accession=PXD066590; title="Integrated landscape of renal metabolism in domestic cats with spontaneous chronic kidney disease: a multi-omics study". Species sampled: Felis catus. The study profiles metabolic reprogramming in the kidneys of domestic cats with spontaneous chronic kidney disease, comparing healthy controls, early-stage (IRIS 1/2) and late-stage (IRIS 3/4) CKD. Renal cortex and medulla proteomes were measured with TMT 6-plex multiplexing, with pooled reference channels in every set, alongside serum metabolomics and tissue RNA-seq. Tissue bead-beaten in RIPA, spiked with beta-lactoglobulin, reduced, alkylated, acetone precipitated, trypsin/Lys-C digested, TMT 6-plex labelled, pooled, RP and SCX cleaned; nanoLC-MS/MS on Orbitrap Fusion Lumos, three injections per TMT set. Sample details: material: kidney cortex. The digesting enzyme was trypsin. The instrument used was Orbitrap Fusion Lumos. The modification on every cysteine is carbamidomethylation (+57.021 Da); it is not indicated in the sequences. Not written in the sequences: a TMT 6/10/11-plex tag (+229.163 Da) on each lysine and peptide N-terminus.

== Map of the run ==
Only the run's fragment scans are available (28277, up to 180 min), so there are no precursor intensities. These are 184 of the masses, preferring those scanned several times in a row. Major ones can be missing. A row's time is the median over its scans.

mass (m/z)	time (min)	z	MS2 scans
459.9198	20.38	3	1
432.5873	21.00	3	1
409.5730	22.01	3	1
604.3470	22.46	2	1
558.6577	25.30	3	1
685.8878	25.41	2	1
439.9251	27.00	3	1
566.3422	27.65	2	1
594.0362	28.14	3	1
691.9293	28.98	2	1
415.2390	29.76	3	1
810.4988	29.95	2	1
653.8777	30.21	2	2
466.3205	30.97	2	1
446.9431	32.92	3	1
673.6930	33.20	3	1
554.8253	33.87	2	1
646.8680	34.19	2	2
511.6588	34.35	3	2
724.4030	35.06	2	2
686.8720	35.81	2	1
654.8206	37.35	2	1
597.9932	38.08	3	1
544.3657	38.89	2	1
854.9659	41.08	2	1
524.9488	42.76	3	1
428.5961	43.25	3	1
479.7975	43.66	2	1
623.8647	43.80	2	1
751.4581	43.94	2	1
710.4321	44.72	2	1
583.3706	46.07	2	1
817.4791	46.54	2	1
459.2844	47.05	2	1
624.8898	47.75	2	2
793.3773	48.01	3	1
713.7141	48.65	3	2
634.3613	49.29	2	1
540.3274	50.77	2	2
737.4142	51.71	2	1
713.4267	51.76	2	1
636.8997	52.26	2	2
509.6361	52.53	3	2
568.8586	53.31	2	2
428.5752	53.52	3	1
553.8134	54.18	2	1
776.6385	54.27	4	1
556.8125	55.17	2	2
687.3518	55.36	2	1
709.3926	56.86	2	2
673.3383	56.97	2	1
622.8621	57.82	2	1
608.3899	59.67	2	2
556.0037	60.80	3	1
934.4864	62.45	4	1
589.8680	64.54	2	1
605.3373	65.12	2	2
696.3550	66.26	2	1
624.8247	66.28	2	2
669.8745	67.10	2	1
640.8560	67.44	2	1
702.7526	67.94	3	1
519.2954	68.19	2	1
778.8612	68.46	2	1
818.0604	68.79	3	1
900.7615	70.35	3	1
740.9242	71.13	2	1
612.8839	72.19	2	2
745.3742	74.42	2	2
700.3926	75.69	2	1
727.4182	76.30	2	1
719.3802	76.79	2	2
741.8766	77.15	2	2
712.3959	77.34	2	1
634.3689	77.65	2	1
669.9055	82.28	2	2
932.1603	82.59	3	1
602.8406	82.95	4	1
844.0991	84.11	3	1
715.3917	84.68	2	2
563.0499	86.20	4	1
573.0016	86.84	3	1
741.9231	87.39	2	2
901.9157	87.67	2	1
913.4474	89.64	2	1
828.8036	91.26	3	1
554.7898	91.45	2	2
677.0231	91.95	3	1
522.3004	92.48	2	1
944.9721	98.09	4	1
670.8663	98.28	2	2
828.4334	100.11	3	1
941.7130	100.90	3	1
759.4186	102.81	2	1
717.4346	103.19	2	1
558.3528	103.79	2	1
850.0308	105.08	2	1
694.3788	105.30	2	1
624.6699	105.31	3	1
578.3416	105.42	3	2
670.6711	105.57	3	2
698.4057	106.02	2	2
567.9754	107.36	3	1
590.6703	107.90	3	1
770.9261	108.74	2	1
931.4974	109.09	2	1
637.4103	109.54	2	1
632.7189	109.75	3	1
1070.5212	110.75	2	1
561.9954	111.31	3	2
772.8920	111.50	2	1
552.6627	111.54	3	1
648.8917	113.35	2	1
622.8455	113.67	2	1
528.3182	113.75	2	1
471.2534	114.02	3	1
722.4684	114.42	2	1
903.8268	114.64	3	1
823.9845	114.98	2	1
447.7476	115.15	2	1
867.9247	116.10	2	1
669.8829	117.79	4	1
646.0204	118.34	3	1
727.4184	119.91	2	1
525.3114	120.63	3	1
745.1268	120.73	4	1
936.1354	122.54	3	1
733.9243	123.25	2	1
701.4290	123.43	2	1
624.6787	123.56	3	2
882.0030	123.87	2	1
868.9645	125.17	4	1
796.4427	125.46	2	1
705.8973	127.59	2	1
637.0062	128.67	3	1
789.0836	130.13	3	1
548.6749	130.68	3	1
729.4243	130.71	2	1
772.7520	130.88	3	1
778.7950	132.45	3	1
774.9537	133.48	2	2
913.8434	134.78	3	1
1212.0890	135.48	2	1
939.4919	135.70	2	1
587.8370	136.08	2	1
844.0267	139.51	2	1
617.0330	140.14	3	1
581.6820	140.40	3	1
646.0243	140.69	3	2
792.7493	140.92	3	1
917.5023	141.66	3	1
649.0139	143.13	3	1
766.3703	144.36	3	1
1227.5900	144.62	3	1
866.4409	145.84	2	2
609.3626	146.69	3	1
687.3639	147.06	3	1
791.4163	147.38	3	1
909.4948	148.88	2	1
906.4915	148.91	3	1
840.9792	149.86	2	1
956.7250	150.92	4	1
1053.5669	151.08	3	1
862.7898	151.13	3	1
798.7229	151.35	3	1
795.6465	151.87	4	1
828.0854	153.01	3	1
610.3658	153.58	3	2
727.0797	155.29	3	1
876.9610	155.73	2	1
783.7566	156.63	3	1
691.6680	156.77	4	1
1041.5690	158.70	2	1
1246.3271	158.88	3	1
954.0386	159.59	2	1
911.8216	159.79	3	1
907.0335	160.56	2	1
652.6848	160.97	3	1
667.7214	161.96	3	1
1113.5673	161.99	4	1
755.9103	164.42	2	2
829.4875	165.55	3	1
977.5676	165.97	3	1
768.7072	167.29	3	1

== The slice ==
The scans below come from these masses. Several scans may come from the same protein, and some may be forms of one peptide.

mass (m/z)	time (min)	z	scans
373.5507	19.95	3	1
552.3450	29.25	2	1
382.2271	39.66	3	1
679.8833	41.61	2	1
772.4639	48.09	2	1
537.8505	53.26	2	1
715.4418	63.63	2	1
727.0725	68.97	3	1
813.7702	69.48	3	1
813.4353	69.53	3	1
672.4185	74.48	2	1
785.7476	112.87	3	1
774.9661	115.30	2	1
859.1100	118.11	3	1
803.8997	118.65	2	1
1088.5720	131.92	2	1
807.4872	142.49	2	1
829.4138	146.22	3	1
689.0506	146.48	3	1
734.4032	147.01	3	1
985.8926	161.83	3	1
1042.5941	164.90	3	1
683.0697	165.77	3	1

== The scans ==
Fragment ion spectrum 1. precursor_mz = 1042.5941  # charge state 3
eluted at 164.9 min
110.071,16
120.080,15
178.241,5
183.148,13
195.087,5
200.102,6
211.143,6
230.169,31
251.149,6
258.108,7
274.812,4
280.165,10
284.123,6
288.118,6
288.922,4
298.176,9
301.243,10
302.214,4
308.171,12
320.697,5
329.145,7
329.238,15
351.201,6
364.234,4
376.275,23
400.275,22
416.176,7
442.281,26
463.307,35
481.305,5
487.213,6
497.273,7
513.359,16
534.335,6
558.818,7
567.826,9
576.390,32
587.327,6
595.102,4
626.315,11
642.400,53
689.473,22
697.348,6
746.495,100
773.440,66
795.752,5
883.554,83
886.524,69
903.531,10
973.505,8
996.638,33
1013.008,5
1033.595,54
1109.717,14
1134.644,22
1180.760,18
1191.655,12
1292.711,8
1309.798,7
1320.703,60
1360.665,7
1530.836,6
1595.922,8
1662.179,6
Fragment assignments: 376.275 [y1 +K], 463.307 [y2 +S], 576.390 [y3 +L], 689.473 [y4 +L], 746.495 [y5 +G], 883.554 [y6 +H], 442.281 [y6++], 996.638 [y7 +L], 1109.717 [y8 +L], 1180.760 [y9 +A], 1309.798 [y10 +E], 1595.922 [y13 +SAQ], 903.531 [y15++ +PI], 329.238 [b1 +V], 400.275 [b2 +A], 513.359 [b3 +L], 642.400 [b4 +E], 773.440 [b5 +M], 886.524 [b6 +L], 1033.595 [b7 +F], 1134.644 [b8 +T], 1191.655 [b9 +G], 1320.703 [b10 +E], 1530.836 [b12 +PI], 301.243 [a1], 1292.711 [a10], 183.148 [int PI-CO], 195.087 [int HG], 200.102 [int AQ], 211.143 [int PI], 251.149 [int LH], 258.108 [int QE], 280.165 [int PIS-H2O], 284.123 [int GEP], 288.118 [int TGE], 298.176 [int PIS], 308.171 [int LHG], 329.145 [int AQE], 364.234 [int LLH], 416.176 [int SAQE], 497.273 [int PISAQ], 626.315 [int PISAQE], 110.071 [imm(H)], 120.080 [imm(F)], 230.169 [whole tag]
Peptide call: VALEMLFTGEPISAQEALLHGLLSK, secure
From: Enoyl-CoA hydratase domain-containing protein 3, mitochondrial (ECHDC3, A0ABI7XWY7)

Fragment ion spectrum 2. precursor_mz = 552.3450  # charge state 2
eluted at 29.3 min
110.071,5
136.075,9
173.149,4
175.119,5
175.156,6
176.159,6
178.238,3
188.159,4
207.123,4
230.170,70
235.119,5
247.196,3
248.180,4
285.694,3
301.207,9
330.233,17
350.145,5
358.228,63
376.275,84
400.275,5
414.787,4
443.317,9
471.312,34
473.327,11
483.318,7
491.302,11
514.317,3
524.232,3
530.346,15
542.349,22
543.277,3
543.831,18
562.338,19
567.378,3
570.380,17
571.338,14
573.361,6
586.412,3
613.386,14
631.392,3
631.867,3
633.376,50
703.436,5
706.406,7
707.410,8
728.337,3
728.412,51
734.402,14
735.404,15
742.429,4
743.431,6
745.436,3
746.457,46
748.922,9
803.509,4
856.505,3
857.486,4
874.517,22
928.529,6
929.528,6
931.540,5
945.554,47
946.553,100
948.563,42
Fragment assignments: 376.275 [y1 +K], 491.302 [y2 +D], 562.338 [y3 +A], 633.376 [y4 +A], 746.457 [y5 +L], 301.207 [b1 +A], 358.228 [b2 +G], 471.312 [b3 +L], 542.349 [b4 +A], 613.386 [b5 +A], 728.412 [b6 +D], 330.233 [a2], 443.317 [a3], 543.831 [prec-NH3++], 230.170 [whole tag]
Peptide call: AGLAADK, secure
From: TOG domain-containing protein (CKAP5, A0ABI7XVF3)
Probably mixed in: VGQGYPHDPPK (3+), giving 473.327 [y2], 514.317 [b3], 570.380 [y3], 571.338 [b4], 734.402 [b5]

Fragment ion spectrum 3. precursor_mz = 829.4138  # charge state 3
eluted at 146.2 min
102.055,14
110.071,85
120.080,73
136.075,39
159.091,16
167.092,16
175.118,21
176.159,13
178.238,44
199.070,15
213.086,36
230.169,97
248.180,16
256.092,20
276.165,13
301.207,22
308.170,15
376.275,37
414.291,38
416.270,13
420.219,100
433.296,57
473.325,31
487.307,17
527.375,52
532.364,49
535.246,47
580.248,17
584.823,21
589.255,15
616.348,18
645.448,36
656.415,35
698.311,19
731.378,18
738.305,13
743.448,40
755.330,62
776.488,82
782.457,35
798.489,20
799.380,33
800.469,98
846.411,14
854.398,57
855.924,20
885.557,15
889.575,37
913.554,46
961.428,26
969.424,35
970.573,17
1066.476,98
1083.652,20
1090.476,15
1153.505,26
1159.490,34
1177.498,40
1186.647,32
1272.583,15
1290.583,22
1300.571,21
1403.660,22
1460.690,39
Fragment assignments: 175.118 [y1 +R], 276.165 [y2 +T], 420.219 [y4 +GS], 535.246 [y5 +N(deam)], 698.311 [y6 +Y], 755.330 [y7 +G], 854.398 [y8 +V], 969.424 [y9 +D], 1066.476 [y10 +P], 1153.505 [y11 +S], 1300.571 [y12 +F], 301.207 [b1 +A], 414.291 [b2 +L], 527.375 [b3 +I], 656.415 [b4 +E], 743.448 [b5 +S], 800.469 [b6 +G], 913.554 [b7 +L], 970.573 [b8 +G], 1186.647 [b10 +TD], 738.305 [y7-NH3], 782.457 [b6-H2O], 885.557 [a7], 213.086 [int PD], 102.055 [imm(E)], 120.080 [imm(F)], 136.075 [imm(Y)], 230.169 [whole tag]
Peptide call: ALIESGLGTDFSPDVGYN(deam)GSTR, secure
From: Pitrilysin metalloproteinase 1 (PITRM1, A0ABI7Z2T3)

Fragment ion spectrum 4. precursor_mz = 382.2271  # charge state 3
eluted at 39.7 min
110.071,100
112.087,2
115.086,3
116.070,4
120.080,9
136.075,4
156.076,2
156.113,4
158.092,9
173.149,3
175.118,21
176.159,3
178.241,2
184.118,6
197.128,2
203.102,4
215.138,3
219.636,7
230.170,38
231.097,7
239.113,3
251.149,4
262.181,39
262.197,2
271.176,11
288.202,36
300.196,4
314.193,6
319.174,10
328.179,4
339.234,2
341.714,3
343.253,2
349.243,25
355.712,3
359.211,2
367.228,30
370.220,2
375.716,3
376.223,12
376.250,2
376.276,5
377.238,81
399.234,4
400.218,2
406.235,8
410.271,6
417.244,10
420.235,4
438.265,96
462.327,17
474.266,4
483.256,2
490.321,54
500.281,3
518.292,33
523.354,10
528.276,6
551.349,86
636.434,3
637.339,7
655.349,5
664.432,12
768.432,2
Fragment assignments: 175.118 [y1 +R], 288.202 [y2 +I], 417.244 [y3 +E], 518.292 [y4 +T], 655.349 [y5 +H], 328.179 [y5++], 768.432 [y6 +L], 377.238 [b1 +F], 490.321 [b2 +L], 314.193 [b3++ +H], 158.092 [y1-NH3], 271.176 [y2-NH3], 399.234 [y3-H2O], 400.218 [y3-NH3], 500.281 [y4-H2O], 637.339 [y5-H2O], 319.174 [y5-H2O++], 375.716 [y6-H2O++], 355.712 [b4-H2O++], 420.235 [b5-H2O++], 349.243 [a1], 462.327 [a2], 376.223 [prec-H2O+++], 203.102 [int TE-CO], 231.097 [int TE], 239.113 [int HT], 251.149 [int LH], 110.071 [imm(H)], 112.087 [imm(R-NH3)], 120.080 [imm(F)], 230.170 [whole tag]
Peptide call: FLHTEIR, secure
From: Pitrilysin metalloproteinase 1 (PITRM1, A0ABI7Z2T3)

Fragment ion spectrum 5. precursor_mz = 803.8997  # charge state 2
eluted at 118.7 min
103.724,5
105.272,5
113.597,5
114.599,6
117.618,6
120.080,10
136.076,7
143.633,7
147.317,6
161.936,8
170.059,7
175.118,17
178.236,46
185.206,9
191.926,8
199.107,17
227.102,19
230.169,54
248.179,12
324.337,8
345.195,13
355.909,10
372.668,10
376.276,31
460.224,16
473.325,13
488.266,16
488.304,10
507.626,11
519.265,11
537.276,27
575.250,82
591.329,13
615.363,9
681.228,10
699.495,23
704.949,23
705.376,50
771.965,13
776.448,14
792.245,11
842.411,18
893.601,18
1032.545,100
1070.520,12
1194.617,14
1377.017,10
Fragment assignments: 175.118 [y1 +R], 537.276 [y4 +QFS], 1032.545 [y9], 345.195 [b1 +D], 460.224 [b2 +D], 575.250 [b3 +D], 842.411 [b6 +PGI], 1070.520 [b8 +LD], 519.265 [y4-H2O], 120.080 [imm(F)], 230.169 [whole tag]
Peptide call: DDDPGILDQFSR, secure
From: A-kinase anchor protein 2 C-terminal domain-containing protein (PALM2AKAP2, A0ABI7WIE6)

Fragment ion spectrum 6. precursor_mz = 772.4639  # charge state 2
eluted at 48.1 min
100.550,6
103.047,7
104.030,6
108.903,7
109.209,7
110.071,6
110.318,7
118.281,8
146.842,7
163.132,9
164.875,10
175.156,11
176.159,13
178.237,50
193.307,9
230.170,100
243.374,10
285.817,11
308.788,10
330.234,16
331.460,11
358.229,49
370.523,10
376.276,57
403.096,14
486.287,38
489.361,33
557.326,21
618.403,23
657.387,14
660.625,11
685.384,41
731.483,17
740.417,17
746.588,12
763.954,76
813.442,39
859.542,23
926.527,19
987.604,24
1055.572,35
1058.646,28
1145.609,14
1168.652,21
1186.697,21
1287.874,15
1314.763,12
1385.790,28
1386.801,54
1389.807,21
Fragment assignments: 376.276 [y1 +K], 489.361 [y2 +L], 618.403 [y3 +E], 731.483 [y4 +I], 859.542 [y5 +Q], 987.604 [y6 +Q], 1058.646 [y7 +A], 1186.697 [y8 +Q], 358.229 [b1 +Q], 486.287 [b2 +Q], 557.326 [b3 +A], 685.384 [b4 +Q], 813.442 [b5 +Q], 926.527 [b6 +I], 1055.572 [b7 +E], 1168.652 [b8 +L], 330.234 [a1], 657.387 [a4], 763.954 [prec-NH3++], 230.170 [whole tag]
Peptide call: QQAQQIELK, secure
From: Pitrilysin metalloproteinase 1 (PITRM1, A0ABI7Z2T3)

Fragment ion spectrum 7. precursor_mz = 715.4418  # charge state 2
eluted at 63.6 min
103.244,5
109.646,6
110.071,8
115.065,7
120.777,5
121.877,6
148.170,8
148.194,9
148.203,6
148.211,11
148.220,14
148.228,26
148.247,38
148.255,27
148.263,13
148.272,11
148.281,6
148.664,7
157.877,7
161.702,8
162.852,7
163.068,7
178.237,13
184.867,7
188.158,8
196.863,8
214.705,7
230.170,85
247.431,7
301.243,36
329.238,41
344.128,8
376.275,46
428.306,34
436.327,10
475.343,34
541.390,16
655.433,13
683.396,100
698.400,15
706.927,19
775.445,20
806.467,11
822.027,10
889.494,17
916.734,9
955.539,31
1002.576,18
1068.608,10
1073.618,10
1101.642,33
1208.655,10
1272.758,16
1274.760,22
Fragment assignments: 376.275 [y1 +K], 475.343 [y2 +V], 775.445 [y5 +GQD], 889.494 [y6 +N], 1002.576 [y7 +I], 1101.642 [y8 +V], 329.238 [b1 +V], 428.306 [b2 +V], 541.390 [b3 +I], 655.433 [b4 +N], 955.539 [b7 +GQD], 301.243 [a1], 706.927 [prec-NH3++], 230.170 [whole tag]
Peptide call: VVINGQDVK, secure
From: Leukotriene A(4) hydrolase (LTA4H, A0ABI7XWI5)

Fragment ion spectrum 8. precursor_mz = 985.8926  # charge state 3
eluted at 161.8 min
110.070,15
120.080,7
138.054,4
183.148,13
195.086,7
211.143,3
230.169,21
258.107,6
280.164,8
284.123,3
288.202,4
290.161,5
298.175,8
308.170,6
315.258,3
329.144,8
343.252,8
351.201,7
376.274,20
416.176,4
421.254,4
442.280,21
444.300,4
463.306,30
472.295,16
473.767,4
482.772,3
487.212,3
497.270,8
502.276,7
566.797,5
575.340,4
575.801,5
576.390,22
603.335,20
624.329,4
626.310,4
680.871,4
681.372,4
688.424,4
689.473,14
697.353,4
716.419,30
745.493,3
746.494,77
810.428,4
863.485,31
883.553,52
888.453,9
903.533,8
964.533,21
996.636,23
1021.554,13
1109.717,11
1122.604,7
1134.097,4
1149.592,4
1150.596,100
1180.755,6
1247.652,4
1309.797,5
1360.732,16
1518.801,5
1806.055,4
Relative to scan 1, the neutral mass is about 170.10 Da lighter. Shared peaks include that scan's y5, y6, y6++, y7, y8, y9, y10 and y15++. Shifted by that mass: that scan's b3 to 343.252 (b1 here), b4 to 472.295 (b2 here), b5 to 603.335 (b3 here), b6 to 716.419 (b4 here), b7 to 863.485 (b5 here).
Fragment assignments: 376.274 [y1 +K], 463.306 [y2 +S], 576.390 [y3 +L], 689.473 [y4 +L], 746.494 [y5 +G], 883.553 [y6 +H], 442.280 [y6++], 996.636 [y7 +L], 1109.717 [y8 +L], 1180.755 [y9 +A], 1309.797 [y10 +E], 1806.055 [y15], 903.533 [y15++], 343.252 [b1 +L], 472.295 [b2 +E], 603.335 [b3 +M], 716.419 [b4 +L], 863.485 [b5 +F], 964.533 [b6 +T], 1021.554 [b7 +G], 1150.596 [b8 +E], 1247.652 [b9 +P], 1360.732 [b10 +I], 1518.801 [b12 +SA], 1134.097 [b19++], 315.258 [a1], 444.300 [a2], 575.340 [a3], 688.424 [a4], 1122.604 [a8], 183.148 [int PI-CO], 195.086 [int HG], 211.143 [int PI], 258.107 [int QE], 280.164 [int PIS-H2O], 284.123 [int GEP], 298.175 [int PIS], 308.170 [int LHG], 329.144 [int AQE], 416.176 [int SAQE], 421.254 [int LLHG], 497.270 [int PISAQ], 626.310 [int PISAQE], 110.070 [imm(H)], 120.080 [imm(F)], 230.169 [whole tag]
Peptide call: LEMLFTGEPISAQEALLHGLLSK, secure
From: Enoyl-CoA hydratase domain-containing protein 3, mitochondrial (ECHDC3, A0ABI7XWY7)

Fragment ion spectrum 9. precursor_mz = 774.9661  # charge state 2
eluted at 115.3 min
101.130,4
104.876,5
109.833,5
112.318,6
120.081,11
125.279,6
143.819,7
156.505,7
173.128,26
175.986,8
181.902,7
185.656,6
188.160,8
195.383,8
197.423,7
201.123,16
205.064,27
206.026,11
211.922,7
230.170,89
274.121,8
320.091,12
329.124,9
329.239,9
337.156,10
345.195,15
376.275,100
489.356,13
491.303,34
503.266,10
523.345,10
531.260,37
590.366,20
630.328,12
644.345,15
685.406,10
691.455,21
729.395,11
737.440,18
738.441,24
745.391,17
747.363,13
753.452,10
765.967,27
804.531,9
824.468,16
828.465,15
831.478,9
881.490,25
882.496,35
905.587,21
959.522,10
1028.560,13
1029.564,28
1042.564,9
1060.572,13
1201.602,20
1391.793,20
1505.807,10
Fragment assignments: 376.275 [y1 +K], 489.356 [y2 +L], 691.455 [y4 +TT], 804.531 [y5 +L], 905.587 [y6 +T], 345.195 [b1 +D], 531.260 [b3 +GE], 644.345 [b4 +L], 745.391 [b5 +T], 959.522 [b7 +LT], 1060.572 [b8 +T], 1042.564 [b8-H2O], 503.266 [a3], 230.170 [whole tag]
Peptide call: DGELTLTTLK, secure
From: A-kinase anchor protein 2 C-terminal domain-containing protein (PALM2AKAP2, A0ABI7WIE6)

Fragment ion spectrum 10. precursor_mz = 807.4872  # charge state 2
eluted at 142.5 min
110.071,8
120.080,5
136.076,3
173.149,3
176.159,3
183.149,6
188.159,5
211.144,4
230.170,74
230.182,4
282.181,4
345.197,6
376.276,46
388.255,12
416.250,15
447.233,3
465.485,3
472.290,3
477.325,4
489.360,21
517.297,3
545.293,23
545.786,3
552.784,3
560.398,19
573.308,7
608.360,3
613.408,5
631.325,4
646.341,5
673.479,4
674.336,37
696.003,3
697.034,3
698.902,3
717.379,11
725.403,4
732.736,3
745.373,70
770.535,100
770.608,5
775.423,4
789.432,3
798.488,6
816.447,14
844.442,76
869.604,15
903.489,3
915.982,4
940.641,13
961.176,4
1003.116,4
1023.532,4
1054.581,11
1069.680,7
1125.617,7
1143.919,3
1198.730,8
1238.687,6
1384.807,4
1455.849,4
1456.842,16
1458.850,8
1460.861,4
Fragment assignments: 376.276 [y1 +K], 489.360 [y2 +L], 560.398 [y3 +A], 673.479 [y4 +L], 770.535 [y5 +P], 869.604 [y6 +V], 940.641 [y7 +A], 1069.680 [y8 +E], 1198.730 [y9 +E], 416.250 [b1 +W], 545.293 [b2 +E], 674.336 [b3 +E], 745.373 [b4 +A], 844.442 [b5 +V], 1054.581 [b7 +PL], 1125.617 [b8 +A], 388.255 [a1], 517.297 [a2], 646.341 [a3], 717.379 [a4], 816.447 [a5], 798.488 [prec-H2O++], 183.149 [int PL-CO], 211.144 [int PL], 282.181 [int PLA], 230.170 [whole tag]
Peptide call: WEEAVPLALK, secure
From: Leukotriene A(4) hydrolase (LTA4H, A0ABI7XWI5)

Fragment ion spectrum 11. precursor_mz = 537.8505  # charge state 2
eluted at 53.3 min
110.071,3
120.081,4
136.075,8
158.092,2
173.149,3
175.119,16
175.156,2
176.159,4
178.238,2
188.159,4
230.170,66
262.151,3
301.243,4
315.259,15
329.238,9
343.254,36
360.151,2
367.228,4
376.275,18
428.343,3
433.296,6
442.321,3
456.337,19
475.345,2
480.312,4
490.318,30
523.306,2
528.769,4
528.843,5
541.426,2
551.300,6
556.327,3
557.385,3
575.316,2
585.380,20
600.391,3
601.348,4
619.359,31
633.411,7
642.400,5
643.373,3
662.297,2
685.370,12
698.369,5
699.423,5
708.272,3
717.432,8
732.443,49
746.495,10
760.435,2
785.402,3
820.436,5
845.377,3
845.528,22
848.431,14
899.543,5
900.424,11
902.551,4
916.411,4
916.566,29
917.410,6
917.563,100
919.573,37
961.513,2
Fragment assignments: nothing assigned
Peptide call: unidentified

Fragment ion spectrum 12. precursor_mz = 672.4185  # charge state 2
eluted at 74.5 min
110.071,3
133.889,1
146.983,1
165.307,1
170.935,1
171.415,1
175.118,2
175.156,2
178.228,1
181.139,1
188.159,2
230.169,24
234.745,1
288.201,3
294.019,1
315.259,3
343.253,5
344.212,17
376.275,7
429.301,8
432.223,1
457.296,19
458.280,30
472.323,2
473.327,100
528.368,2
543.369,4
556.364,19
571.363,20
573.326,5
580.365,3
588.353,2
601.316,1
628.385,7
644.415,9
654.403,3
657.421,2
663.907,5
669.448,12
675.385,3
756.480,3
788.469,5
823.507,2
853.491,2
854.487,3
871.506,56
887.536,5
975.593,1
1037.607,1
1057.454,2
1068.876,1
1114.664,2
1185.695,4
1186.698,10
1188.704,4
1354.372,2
Fragment assignments: 376.275 [y1 +K], 473.327 [y2 +P], 588.353 [y3 +D], 675.385 [y4 +S], 788.469 [y5 +L], 887.536 [y6 +V], 344.212 [b1 +N], 457.296 [b2 +I], 556.364 [b3 +V], 669.448 [b4 +L], 756.480 [b5 +S], 871.506 [b6 +D], 853.491 [b6-H2O], 854.487 [b6-NH3], 429.301 [a2], 528.368 [a3], 663.907 [prec-NH3++], 230.169 [whole tag]
Peptide call: NIVLSDPK, secure
From: Enoyl-CoA hydratase domain-containing protein 3, mitochondrial (ECHDC3, A0ABI7XWY7)

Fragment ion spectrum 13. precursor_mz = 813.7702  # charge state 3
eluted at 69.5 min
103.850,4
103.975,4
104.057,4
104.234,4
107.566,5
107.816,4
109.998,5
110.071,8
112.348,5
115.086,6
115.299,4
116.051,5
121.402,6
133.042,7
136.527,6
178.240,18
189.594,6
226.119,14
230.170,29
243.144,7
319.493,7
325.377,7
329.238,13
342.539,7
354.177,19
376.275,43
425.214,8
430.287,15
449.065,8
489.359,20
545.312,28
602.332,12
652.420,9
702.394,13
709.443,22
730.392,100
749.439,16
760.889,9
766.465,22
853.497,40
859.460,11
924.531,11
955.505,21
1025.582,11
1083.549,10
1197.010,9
Fragment assignments: 376.275 [y1 +K], 489.359 [y2 +I], 652.420 [y3 +Y], 709.443 [y4 +G], 766.465 [y5 +G], 853.497 [y6 +S], 924.531 [y7 +A], 1025.582 [y8 +T], 329.238 [b1 +V], 430.287 [b2 +T], 545.312 [b3 +N(deam)], 602.332 [b4 +G], 730.392 [b5 +Q], 955.505 [b7 +PQ], 749.439 [y5-NH3], 702.394 [a5], 226.119 [int QP], 354.177 [int QPQ], 425.214 [int PQQA], 230.170 [whole tag]
Peptide call: VTN(deam)GQPQQATTGTASGGYIK selected as M+1, probable
From: Synaptosomal-associated protein (SNAP23, A0ABI7XRW0)

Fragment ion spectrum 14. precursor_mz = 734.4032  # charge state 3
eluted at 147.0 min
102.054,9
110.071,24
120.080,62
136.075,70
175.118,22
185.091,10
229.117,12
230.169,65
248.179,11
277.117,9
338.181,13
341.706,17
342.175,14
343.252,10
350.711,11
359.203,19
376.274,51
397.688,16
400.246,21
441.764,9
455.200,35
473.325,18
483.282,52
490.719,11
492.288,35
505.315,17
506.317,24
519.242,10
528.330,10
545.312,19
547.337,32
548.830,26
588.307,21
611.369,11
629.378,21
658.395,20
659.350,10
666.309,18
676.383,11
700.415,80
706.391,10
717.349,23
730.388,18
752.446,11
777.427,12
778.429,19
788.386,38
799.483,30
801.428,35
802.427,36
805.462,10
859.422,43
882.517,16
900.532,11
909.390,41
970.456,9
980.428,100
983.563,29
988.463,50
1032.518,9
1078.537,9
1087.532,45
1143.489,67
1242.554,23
Fragment assignments: 175.118 [y1 +R], 359.203 [y3 +PS], 588.307 [y5 +TQ], 717.349 [y6 +E], 788.386 [y7 +A], 859.422 [y8 +A], 988.463 [y9 +E], 1087.532 [y10 +V], 528.330 [b3 +QVA], 629.378 [b4 +T], 700.415 [b5 +A], 799.483 [b6 +V], 900.532 [b7 +T], 342.175 [y3-NH3], 970.456 [y9-H2O], 611.369 [b4-H2O], 882.517 [b7-H2O], 983.563 [b8-H2O], 102.054 [imm(E)], 230.169 [whole tag]
Peptide call: QVATAVTTLVEAAETQPSR, secure
From: Epiplakin 1 (EPPK1, A0ABI7VST6)

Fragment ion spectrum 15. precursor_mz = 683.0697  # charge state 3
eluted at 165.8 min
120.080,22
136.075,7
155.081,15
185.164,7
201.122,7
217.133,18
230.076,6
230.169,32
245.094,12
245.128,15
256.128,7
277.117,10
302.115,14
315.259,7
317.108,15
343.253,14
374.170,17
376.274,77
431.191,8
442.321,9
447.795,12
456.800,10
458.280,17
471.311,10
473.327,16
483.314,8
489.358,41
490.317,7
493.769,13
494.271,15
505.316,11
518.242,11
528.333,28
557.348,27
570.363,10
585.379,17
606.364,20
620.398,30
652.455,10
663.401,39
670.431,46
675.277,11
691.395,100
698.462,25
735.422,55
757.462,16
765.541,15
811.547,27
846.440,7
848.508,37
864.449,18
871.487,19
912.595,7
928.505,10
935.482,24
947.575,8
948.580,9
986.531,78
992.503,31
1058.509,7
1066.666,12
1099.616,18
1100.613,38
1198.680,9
Fragment assignments: 376.274 [y1 +K], 505.316 [y2 +E], 606.364 [y3 +T], 864.449 [y5 +EE], 343.253 [b1 +L], 585.379 [b3 +LE], 698.462 [b4 +L], 811.547 [b5 +I], 912.595 [b6 +T], 846.440 [y5-H2O], 1066.666 [b8-H2O], 315.259 [a1], 230.169 [whole tag]
Peptide call: LLELITATVEETEK, secure
From: Epiplakin 1 (EPPK1, A0ABI7VST6)

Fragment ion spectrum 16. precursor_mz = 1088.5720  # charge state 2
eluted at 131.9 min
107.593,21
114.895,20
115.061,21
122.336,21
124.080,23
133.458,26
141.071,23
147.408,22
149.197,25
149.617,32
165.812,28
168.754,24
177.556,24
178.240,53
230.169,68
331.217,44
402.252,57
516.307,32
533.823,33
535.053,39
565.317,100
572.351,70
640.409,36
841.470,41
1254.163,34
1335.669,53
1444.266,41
Fragment assignments: 572.351 [y5], 331.217 [b1 +T], 402.252 [b2 +A], 565.317 [b3 +Y], 841.470 [b5 +YL], 230.169 [whole tag]
Peptide call: TAYYLTSQTMVDNVALR selected as M+1, probable
From: Enoyl-CoA hydratase domain-containing protein 3, mitochondrial (ECHDC3, A0ABI7XWY7)

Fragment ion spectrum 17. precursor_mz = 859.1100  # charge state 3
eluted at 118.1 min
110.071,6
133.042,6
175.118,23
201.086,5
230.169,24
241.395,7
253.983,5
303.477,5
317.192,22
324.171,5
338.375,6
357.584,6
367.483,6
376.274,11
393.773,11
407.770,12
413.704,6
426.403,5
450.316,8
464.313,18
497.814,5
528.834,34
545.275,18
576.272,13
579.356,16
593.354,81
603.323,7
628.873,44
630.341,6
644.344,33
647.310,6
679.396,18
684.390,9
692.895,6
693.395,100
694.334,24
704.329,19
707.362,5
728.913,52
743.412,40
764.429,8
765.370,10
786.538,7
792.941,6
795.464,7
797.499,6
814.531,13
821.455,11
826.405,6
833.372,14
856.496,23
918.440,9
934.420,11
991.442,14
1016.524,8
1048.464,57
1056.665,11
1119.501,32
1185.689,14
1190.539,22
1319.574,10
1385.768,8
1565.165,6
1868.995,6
Fragment assignments: 175.118 [y1 +R], 317.192 [y3 +AA], 576.272 [y6 +SGD], 647.310 [y7 +A], 704.329 [y8 +G], 833.372 [y9 +E], 934.420 [y10 +T], 991.442 [y11 +G], 1048.464 [y12 +G], 1119.501 [y13 +A], 1190.539 [y14 +A], 1319.574 [y15 +E], 814.531 [b5], 407.770 [b5++], 464.313 [b6++ +I], 1056.665 [b7 +E], 528.834 [b7++], 593.354 [b8++ +E], 628.873 [b9++ +A], 1385.768 [b10 +E], 693.395 [b10++], 728.913 [b11++ +A], 764.429 [b12++ +A], 792.941 [b13++ +G], 821.455 [b14++ +G], 797.499 [b5-NH3], 684.390 [b10-H2O++], 786.538 [a5], 201.086 [int EA], 230.169 [whole tag]
Peptide call: RLTTIIEEAEAAGGTEGASGDAAR, secure
From: Epiplakin 1 (EPPK1, A0ABI7VST6)

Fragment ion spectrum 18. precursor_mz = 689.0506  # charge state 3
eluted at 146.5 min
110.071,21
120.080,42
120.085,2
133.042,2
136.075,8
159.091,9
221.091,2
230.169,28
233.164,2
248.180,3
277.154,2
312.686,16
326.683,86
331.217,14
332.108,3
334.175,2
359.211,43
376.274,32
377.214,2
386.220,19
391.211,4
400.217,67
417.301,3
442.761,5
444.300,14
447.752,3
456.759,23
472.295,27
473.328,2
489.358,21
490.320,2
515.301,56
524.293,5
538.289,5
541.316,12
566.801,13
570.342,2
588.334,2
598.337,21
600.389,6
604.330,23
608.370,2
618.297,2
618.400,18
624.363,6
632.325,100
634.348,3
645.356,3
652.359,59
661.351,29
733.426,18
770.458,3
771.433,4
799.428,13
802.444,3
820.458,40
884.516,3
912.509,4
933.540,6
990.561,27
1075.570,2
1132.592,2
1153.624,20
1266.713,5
Fragment assignments: 376.274 [y1 +K], 489.358 [y2 +L], 618.400 [y3 +E], 733.426 [y4 +D], 820.458 [y5 +S], 933.540 [y6 +L], 990.561 [y7 +G], 1153.624 [y8 +Y], 1266.713 [y9 +L], 515.301 [b3 +GLD], 652.359 [b4 +H], 326.683 [b4++], 799.428 [b5 +F], 400.217 [b5++], 912.509 [b6 +L], 456.759 [b6++], 1075.570 [b7 +Y], 538.289 [b7++], 1132.592 [b8 +G], 566.801 [b8++], 600.389 [y3-H2O], 802.444 [y5-H2O], 634.348 [b4-H2O], 391.211 [b5-H2O++], 447.752 [b6-H2O++], 624.363 [a4], 771.433 [a5], 884.516 [a6], 221.091 [int YG], 277.154 [int LY], 332.108 [int SDE], 334.175 [int LYG], 110.071 [imm(H)], 120.080 [imm(F)], 136.075 [imm(Y)], 230.169 [whole tag]
Peptide call: GLDHFLYGLSDELK, secure
From: Pitrilysin metalloproteinase 1 (PITRM1, A0ABI7Z2T3)

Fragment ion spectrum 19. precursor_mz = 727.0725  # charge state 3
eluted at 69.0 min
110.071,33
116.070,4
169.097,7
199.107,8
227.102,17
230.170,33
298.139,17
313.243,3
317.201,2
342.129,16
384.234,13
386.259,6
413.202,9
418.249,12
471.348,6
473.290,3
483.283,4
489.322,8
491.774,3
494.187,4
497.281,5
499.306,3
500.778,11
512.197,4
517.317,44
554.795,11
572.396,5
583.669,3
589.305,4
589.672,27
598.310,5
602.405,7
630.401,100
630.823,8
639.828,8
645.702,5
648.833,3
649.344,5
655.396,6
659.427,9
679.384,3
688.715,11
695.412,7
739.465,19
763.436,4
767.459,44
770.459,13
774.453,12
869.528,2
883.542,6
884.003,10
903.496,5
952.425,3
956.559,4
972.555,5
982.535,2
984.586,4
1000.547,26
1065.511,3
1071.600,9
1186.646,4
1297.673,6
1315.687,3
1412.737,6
Fragment assignments: 116.070 [y1 +P], 413.202 [y4 +PAE], 770.459 [y5 +K], 883.542 [y6 +L], 984.586 [y7 +T], 1186.646 [y9 +DS], 1315.687 [y10 +E], 1412.737 [y11 +P], 317.201 [b1 +S], 418.249 [b2 +T], 517.317 [b3 +V], 630.401 [b4 +L], 767.459 [b5 +H], 384.234 [b5++], 497.281 [b7++ +PE], 554.795 [b8++ +D], 598.310 [b9++ +S], 648.833 [b10++ +T], 884.003 [b12++ +LK], 227.102 [y2-H2O], 298.139 [y3-H2O], 1297.673 [y10-H2O], 649.344 [y10-H2O++], 499.306 [b3-H2O], 589.305 [b9-H2O++], 639.828 [b10-H2O++], 489.322 [a3], 602.405 [a4], 739.465 [a5], 169.097 [int PA], 342.129 [int PED], 471.348 [int LK], 572.396 [int TLK], 655.396 [int KPAE], 659.427 [int STLK], 110.071 [imm(H)], 230.170 [whole tag]
Peptide call: STVLHPEDSTLKPAEP, secure
From: Ammonium transporter Rh type C (RHCG, A0ABI7XR08)

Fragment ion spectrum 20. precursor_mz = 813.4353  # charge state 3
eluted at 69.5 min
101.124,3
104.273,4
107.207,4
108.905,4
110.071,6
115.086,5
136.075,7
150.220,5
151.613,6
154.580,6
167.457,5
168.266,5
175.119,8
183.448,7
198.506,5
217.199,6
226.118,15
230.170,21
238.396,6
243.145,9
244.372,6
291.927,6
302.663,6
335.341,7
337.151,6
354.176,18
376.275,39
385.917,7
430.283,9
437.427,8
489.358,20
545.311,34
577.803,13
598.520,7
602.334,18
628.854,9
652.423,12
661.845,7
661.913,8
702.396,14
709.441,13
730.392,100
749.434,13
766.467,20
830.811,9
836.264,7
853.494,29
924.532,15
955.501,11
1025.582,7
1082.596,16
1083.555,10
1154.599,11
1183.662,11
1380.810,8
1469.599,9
Fragment assignments: 376.275 [y1 +K], 489.358 [y2 +I], 652.423 [y3 +Y], 709.441 [y4 +G], 766.467 [y5 +G], 853.494 [y6 +S], 924.532 [y7 +A], 1025.582 [y8 +T], 1082.596 [y9 +G], 430.283 [b2 +VT], 545.311 [b3 +N(deam)], 602.334 [b4 +G], 730.392 [b5 +Q], 955.501 [b7 +PQ], 1083.555 [b8 +Q], 1154.599 [b9 +A], 749.434 [y5-NH3], 702.396 [a5], 226.118 [int QP], 354.176 [int QPQ], 136.075 [imm(Y)], 230.170 [whole tag]
Peptide call: VTN(deam)GQPQQATTGTASGGYIK, secure
From: Synaptosomal-associated protein (SNAP23, A0ABI7XRW0)

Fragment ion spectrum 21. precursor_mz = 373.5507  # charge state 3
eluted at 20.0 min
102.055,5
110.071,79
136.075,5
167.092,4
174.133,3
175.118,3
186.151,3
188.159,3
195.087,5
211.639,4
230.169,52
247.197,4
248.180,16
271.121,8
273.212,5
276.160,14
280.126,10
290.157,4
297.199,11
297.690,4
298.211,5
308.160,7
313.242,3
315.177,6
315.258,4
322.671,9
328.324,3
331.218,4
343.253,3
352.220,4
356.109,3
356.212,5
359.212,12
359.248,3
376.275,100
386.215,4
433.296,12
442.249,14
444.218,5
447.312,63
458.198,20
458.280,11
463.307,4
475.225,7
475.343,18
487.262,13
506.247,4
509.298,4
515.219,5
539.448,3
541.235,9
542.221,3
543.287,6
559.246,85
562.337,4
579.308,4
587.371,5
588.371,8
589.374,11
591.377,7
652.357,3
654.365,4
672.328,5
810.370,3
Fragment assignments: nothing assigned
Peptide call: no reliable match

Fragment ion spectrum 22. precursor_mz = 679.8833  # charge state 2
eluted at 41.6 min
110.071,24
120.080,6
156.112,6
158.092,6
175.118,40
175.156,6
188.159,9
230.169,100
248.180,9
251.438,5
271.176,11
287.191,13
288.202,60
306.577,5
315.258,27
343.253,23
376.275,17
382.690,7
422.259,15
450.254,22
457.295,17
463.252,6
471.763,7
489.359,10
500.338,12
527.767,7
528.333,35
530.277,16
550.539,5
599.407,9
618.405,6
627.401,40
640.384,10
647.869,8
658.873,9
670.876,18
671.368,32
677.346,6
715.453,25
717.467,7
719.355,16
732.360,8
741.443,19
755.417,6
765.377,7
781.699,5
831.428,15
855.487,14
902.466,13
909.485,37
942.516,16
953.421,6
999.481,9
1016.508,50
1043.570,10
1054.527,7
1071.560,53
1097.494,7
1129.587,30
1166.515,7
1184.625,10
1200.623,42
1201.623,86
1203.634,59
Fragment assignments: 175.118 [y1 +R], 288.202 [y2 +I], 732.360 [y6], 831.428 [y7 +V], 902.466 [y8 +A], 1016.508 [y9 +N], 343.253 [b1 +L], 457.295 [b2 +N], 528.333 [b3 +A], 627.401 [b4 +V], 741.443 [b5 +N], 855.487 [b6 +N], 942.516 [b7 +S], 1071.560 [b8 +E], 158.092 [y1-NH3], 271.176 [y2-NH3], 999.481 [y9-NH3], 1054.527 [b8-NH3], 315.258 [a1], 500.338 [a3], 599.407 [a4], 1043.570 [a8], 670.876 [prec-H2O++], 671.368 [prec-NH3++], 230.169 [whole tag]
Peptide call: LNAVNNSEIR, secure
From: Leukotriene A(4) hydrolase (LTA4H, A0ABI7XWI5)
Probably mixed in: GENFSCTASHPELK (3+), giving 376.275 [y1], 489.359 [y2], 530.277 [b3], 618.405 [y3], 677.346 [b4], 715.453 [y4]

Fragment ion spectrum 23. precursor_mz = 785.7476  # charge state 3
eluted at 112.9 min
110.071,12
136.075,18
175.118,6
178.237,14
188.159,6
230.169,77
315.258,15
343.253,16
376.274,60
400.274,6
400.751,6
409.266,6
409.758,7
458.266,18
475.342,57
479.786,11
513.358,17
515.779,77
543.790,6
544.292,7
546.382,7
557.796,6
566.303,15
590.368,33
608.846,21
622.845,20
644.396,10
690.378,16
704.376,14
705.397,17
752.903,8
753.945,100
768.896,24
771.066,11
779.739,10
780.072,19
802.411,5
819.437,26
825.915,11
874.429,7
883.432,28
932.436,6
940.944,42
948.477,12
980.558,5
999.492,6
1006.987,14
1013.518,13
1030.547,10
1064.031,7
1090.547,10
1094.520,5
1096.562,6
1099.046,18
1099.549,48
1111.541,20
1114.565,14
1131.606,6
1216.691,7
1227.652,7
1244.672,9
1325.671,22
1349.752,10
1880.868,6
Fragment assignments: 376.274 [y1 +K], 475.342 [y2 +V], 590.368 [y3 +D], 705.397 [y4 +D], 819.437 [y5 +N], 948.477 [y6 +E], 1111.541 [y7 +Y], 1325.671 [y9 +TI], 1006.987 [y15++], 343.253 [b1 +L], 400.274 [b2 +G], 513.358 [b3 +L], 644.396 [b4 +M], 400.751 [b5++ +R], 458.266 [b6++ +D], 1030.547 [b7 +D], 515.779 [b7++], 1131.606 [b8 +T], 566.303 [b8++], 1244.672 [b9 +I], 622.845 [b9++], 704.376 [b10++ +Y], 768.896 [b11++ +E], 825.915 [b12++ +N], 883.432 [b13++ +D], 1880.868 [b14 +D], 940.944 [b14++], 802.411 [y5-NH3], 1094.520 [y7-NH3], 1013.518 [b7-NH3], 1114.565 [b8-NH3], 1227.652 [b9-NH3], 874.429 [b13-H2O++], 932.436 [b14-NH3++], 315.258 [a1], 1216.691 [a9], 779.739 [prec-H2O+++], 780.072 [prec-NH3+++], 136.075 [imm(Y)], 230.169 [whole tag]
Peptide call: LGLMRDDTIYENDDVK, secure
From: Cytochrome b-c1 complex subunit 7 (UQCRB, A0ABI7YQP3)

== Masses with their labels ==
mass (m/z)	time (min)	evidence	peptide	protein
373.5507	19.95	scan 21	unlabelled	-
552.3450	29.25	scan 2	AGLAADK	CKAP5
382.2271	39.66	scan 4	FLHTEIR	PITRM1
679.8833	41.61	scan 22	LNAVNNSEIR	LTA4H
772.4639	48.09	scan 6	QQAQQIELK	PITRM1
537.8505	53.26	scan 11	unlabelled	-
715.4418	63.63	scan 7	VVINGQDVK	LTA4H
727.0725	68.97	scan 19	STVLHPEDSTLKPAEP	RHCG
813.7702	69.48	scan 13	VTN(deam)GQPQQATTGTASGGYIK selected as M+1	SNAP23
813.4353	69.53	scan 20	VTN(deam)GQPQQATTGTASGGYIK	SNAP23
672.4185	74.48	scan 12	NIVLSDPK	ECHDC3
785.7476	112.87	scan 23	LGLMRDDTIYENDDVK	UQCRB
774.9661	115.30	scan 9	DGELTLTTLK	PALM2AKAP2
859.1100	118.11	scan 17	RLTTIIEEAEAAGGTEGASGDAAR	EPPK1
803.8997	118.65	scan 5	DDDPGILDQFSR	PALM2AKAP2
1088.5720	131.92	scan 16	TAYYLTSQTMVDNVALR selected as M+1	ECHDC3
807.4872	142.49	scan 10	WEEAVPLALK	LTA4H
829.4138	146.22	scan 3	ALIESGLGTDFSPDVGYN(deam)GSTR	PITRM1
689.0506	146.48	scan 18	GLDHFLYGLSDELK	PITRM1
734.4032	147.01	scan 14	QVATAVTTLVEAAETQPSR	EPPK1
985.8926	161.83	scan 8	LEMLFTGEPISAQEALLHGLLSK	ECHDC3
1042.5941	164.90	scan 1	VALEMLFTGEPISAQEALLHGLLSK	ECHDC3
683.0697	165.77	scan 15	LLELITATVEETEK	EPPK1

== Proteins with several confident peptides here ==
- Scans 1, 8, 12 and 16: 4 peptides of Enoyl-CoA hydratase domain-containing protein 3, mitochondrial (ECHDC3, A0ABI7XWY7). These scans cover residues 49-56, 189-213 and 256-272 of its 342 residues.
- Scans 3, 4, 6 and 18: 4 peptides of Pitrilysin metalloproteinase 1 (PITRM1, A0ABI7Z2T3). These scans cover residues 364-385, 634-642, 893-899 and 972-985 of its 1036 residues.
- Scans 5 and 9: 2 peptides of A-kinase anchor protein 2 C-terminal domain-containing protein (PALM2AKAP2, A0ABI7WIE6). These scans cover residues 628-637 and 908-919 of its 1319 residues.
- Scans 7, 10 and 22: 3 peptides of Leukotriene A(4) hydrolase (LTA4H, A0ABI7XWI5). These scans cover residues 65-73, 535-544 and 556-565 of its 619 residues.
- Scans 14, 15 and 17: 3 peptides of Epiplakin 1 (EPPK1, A0ABI7VST6). These scans cover residues 1504-1522, 1831-1844 and 2569-2592 of its 5019 residues.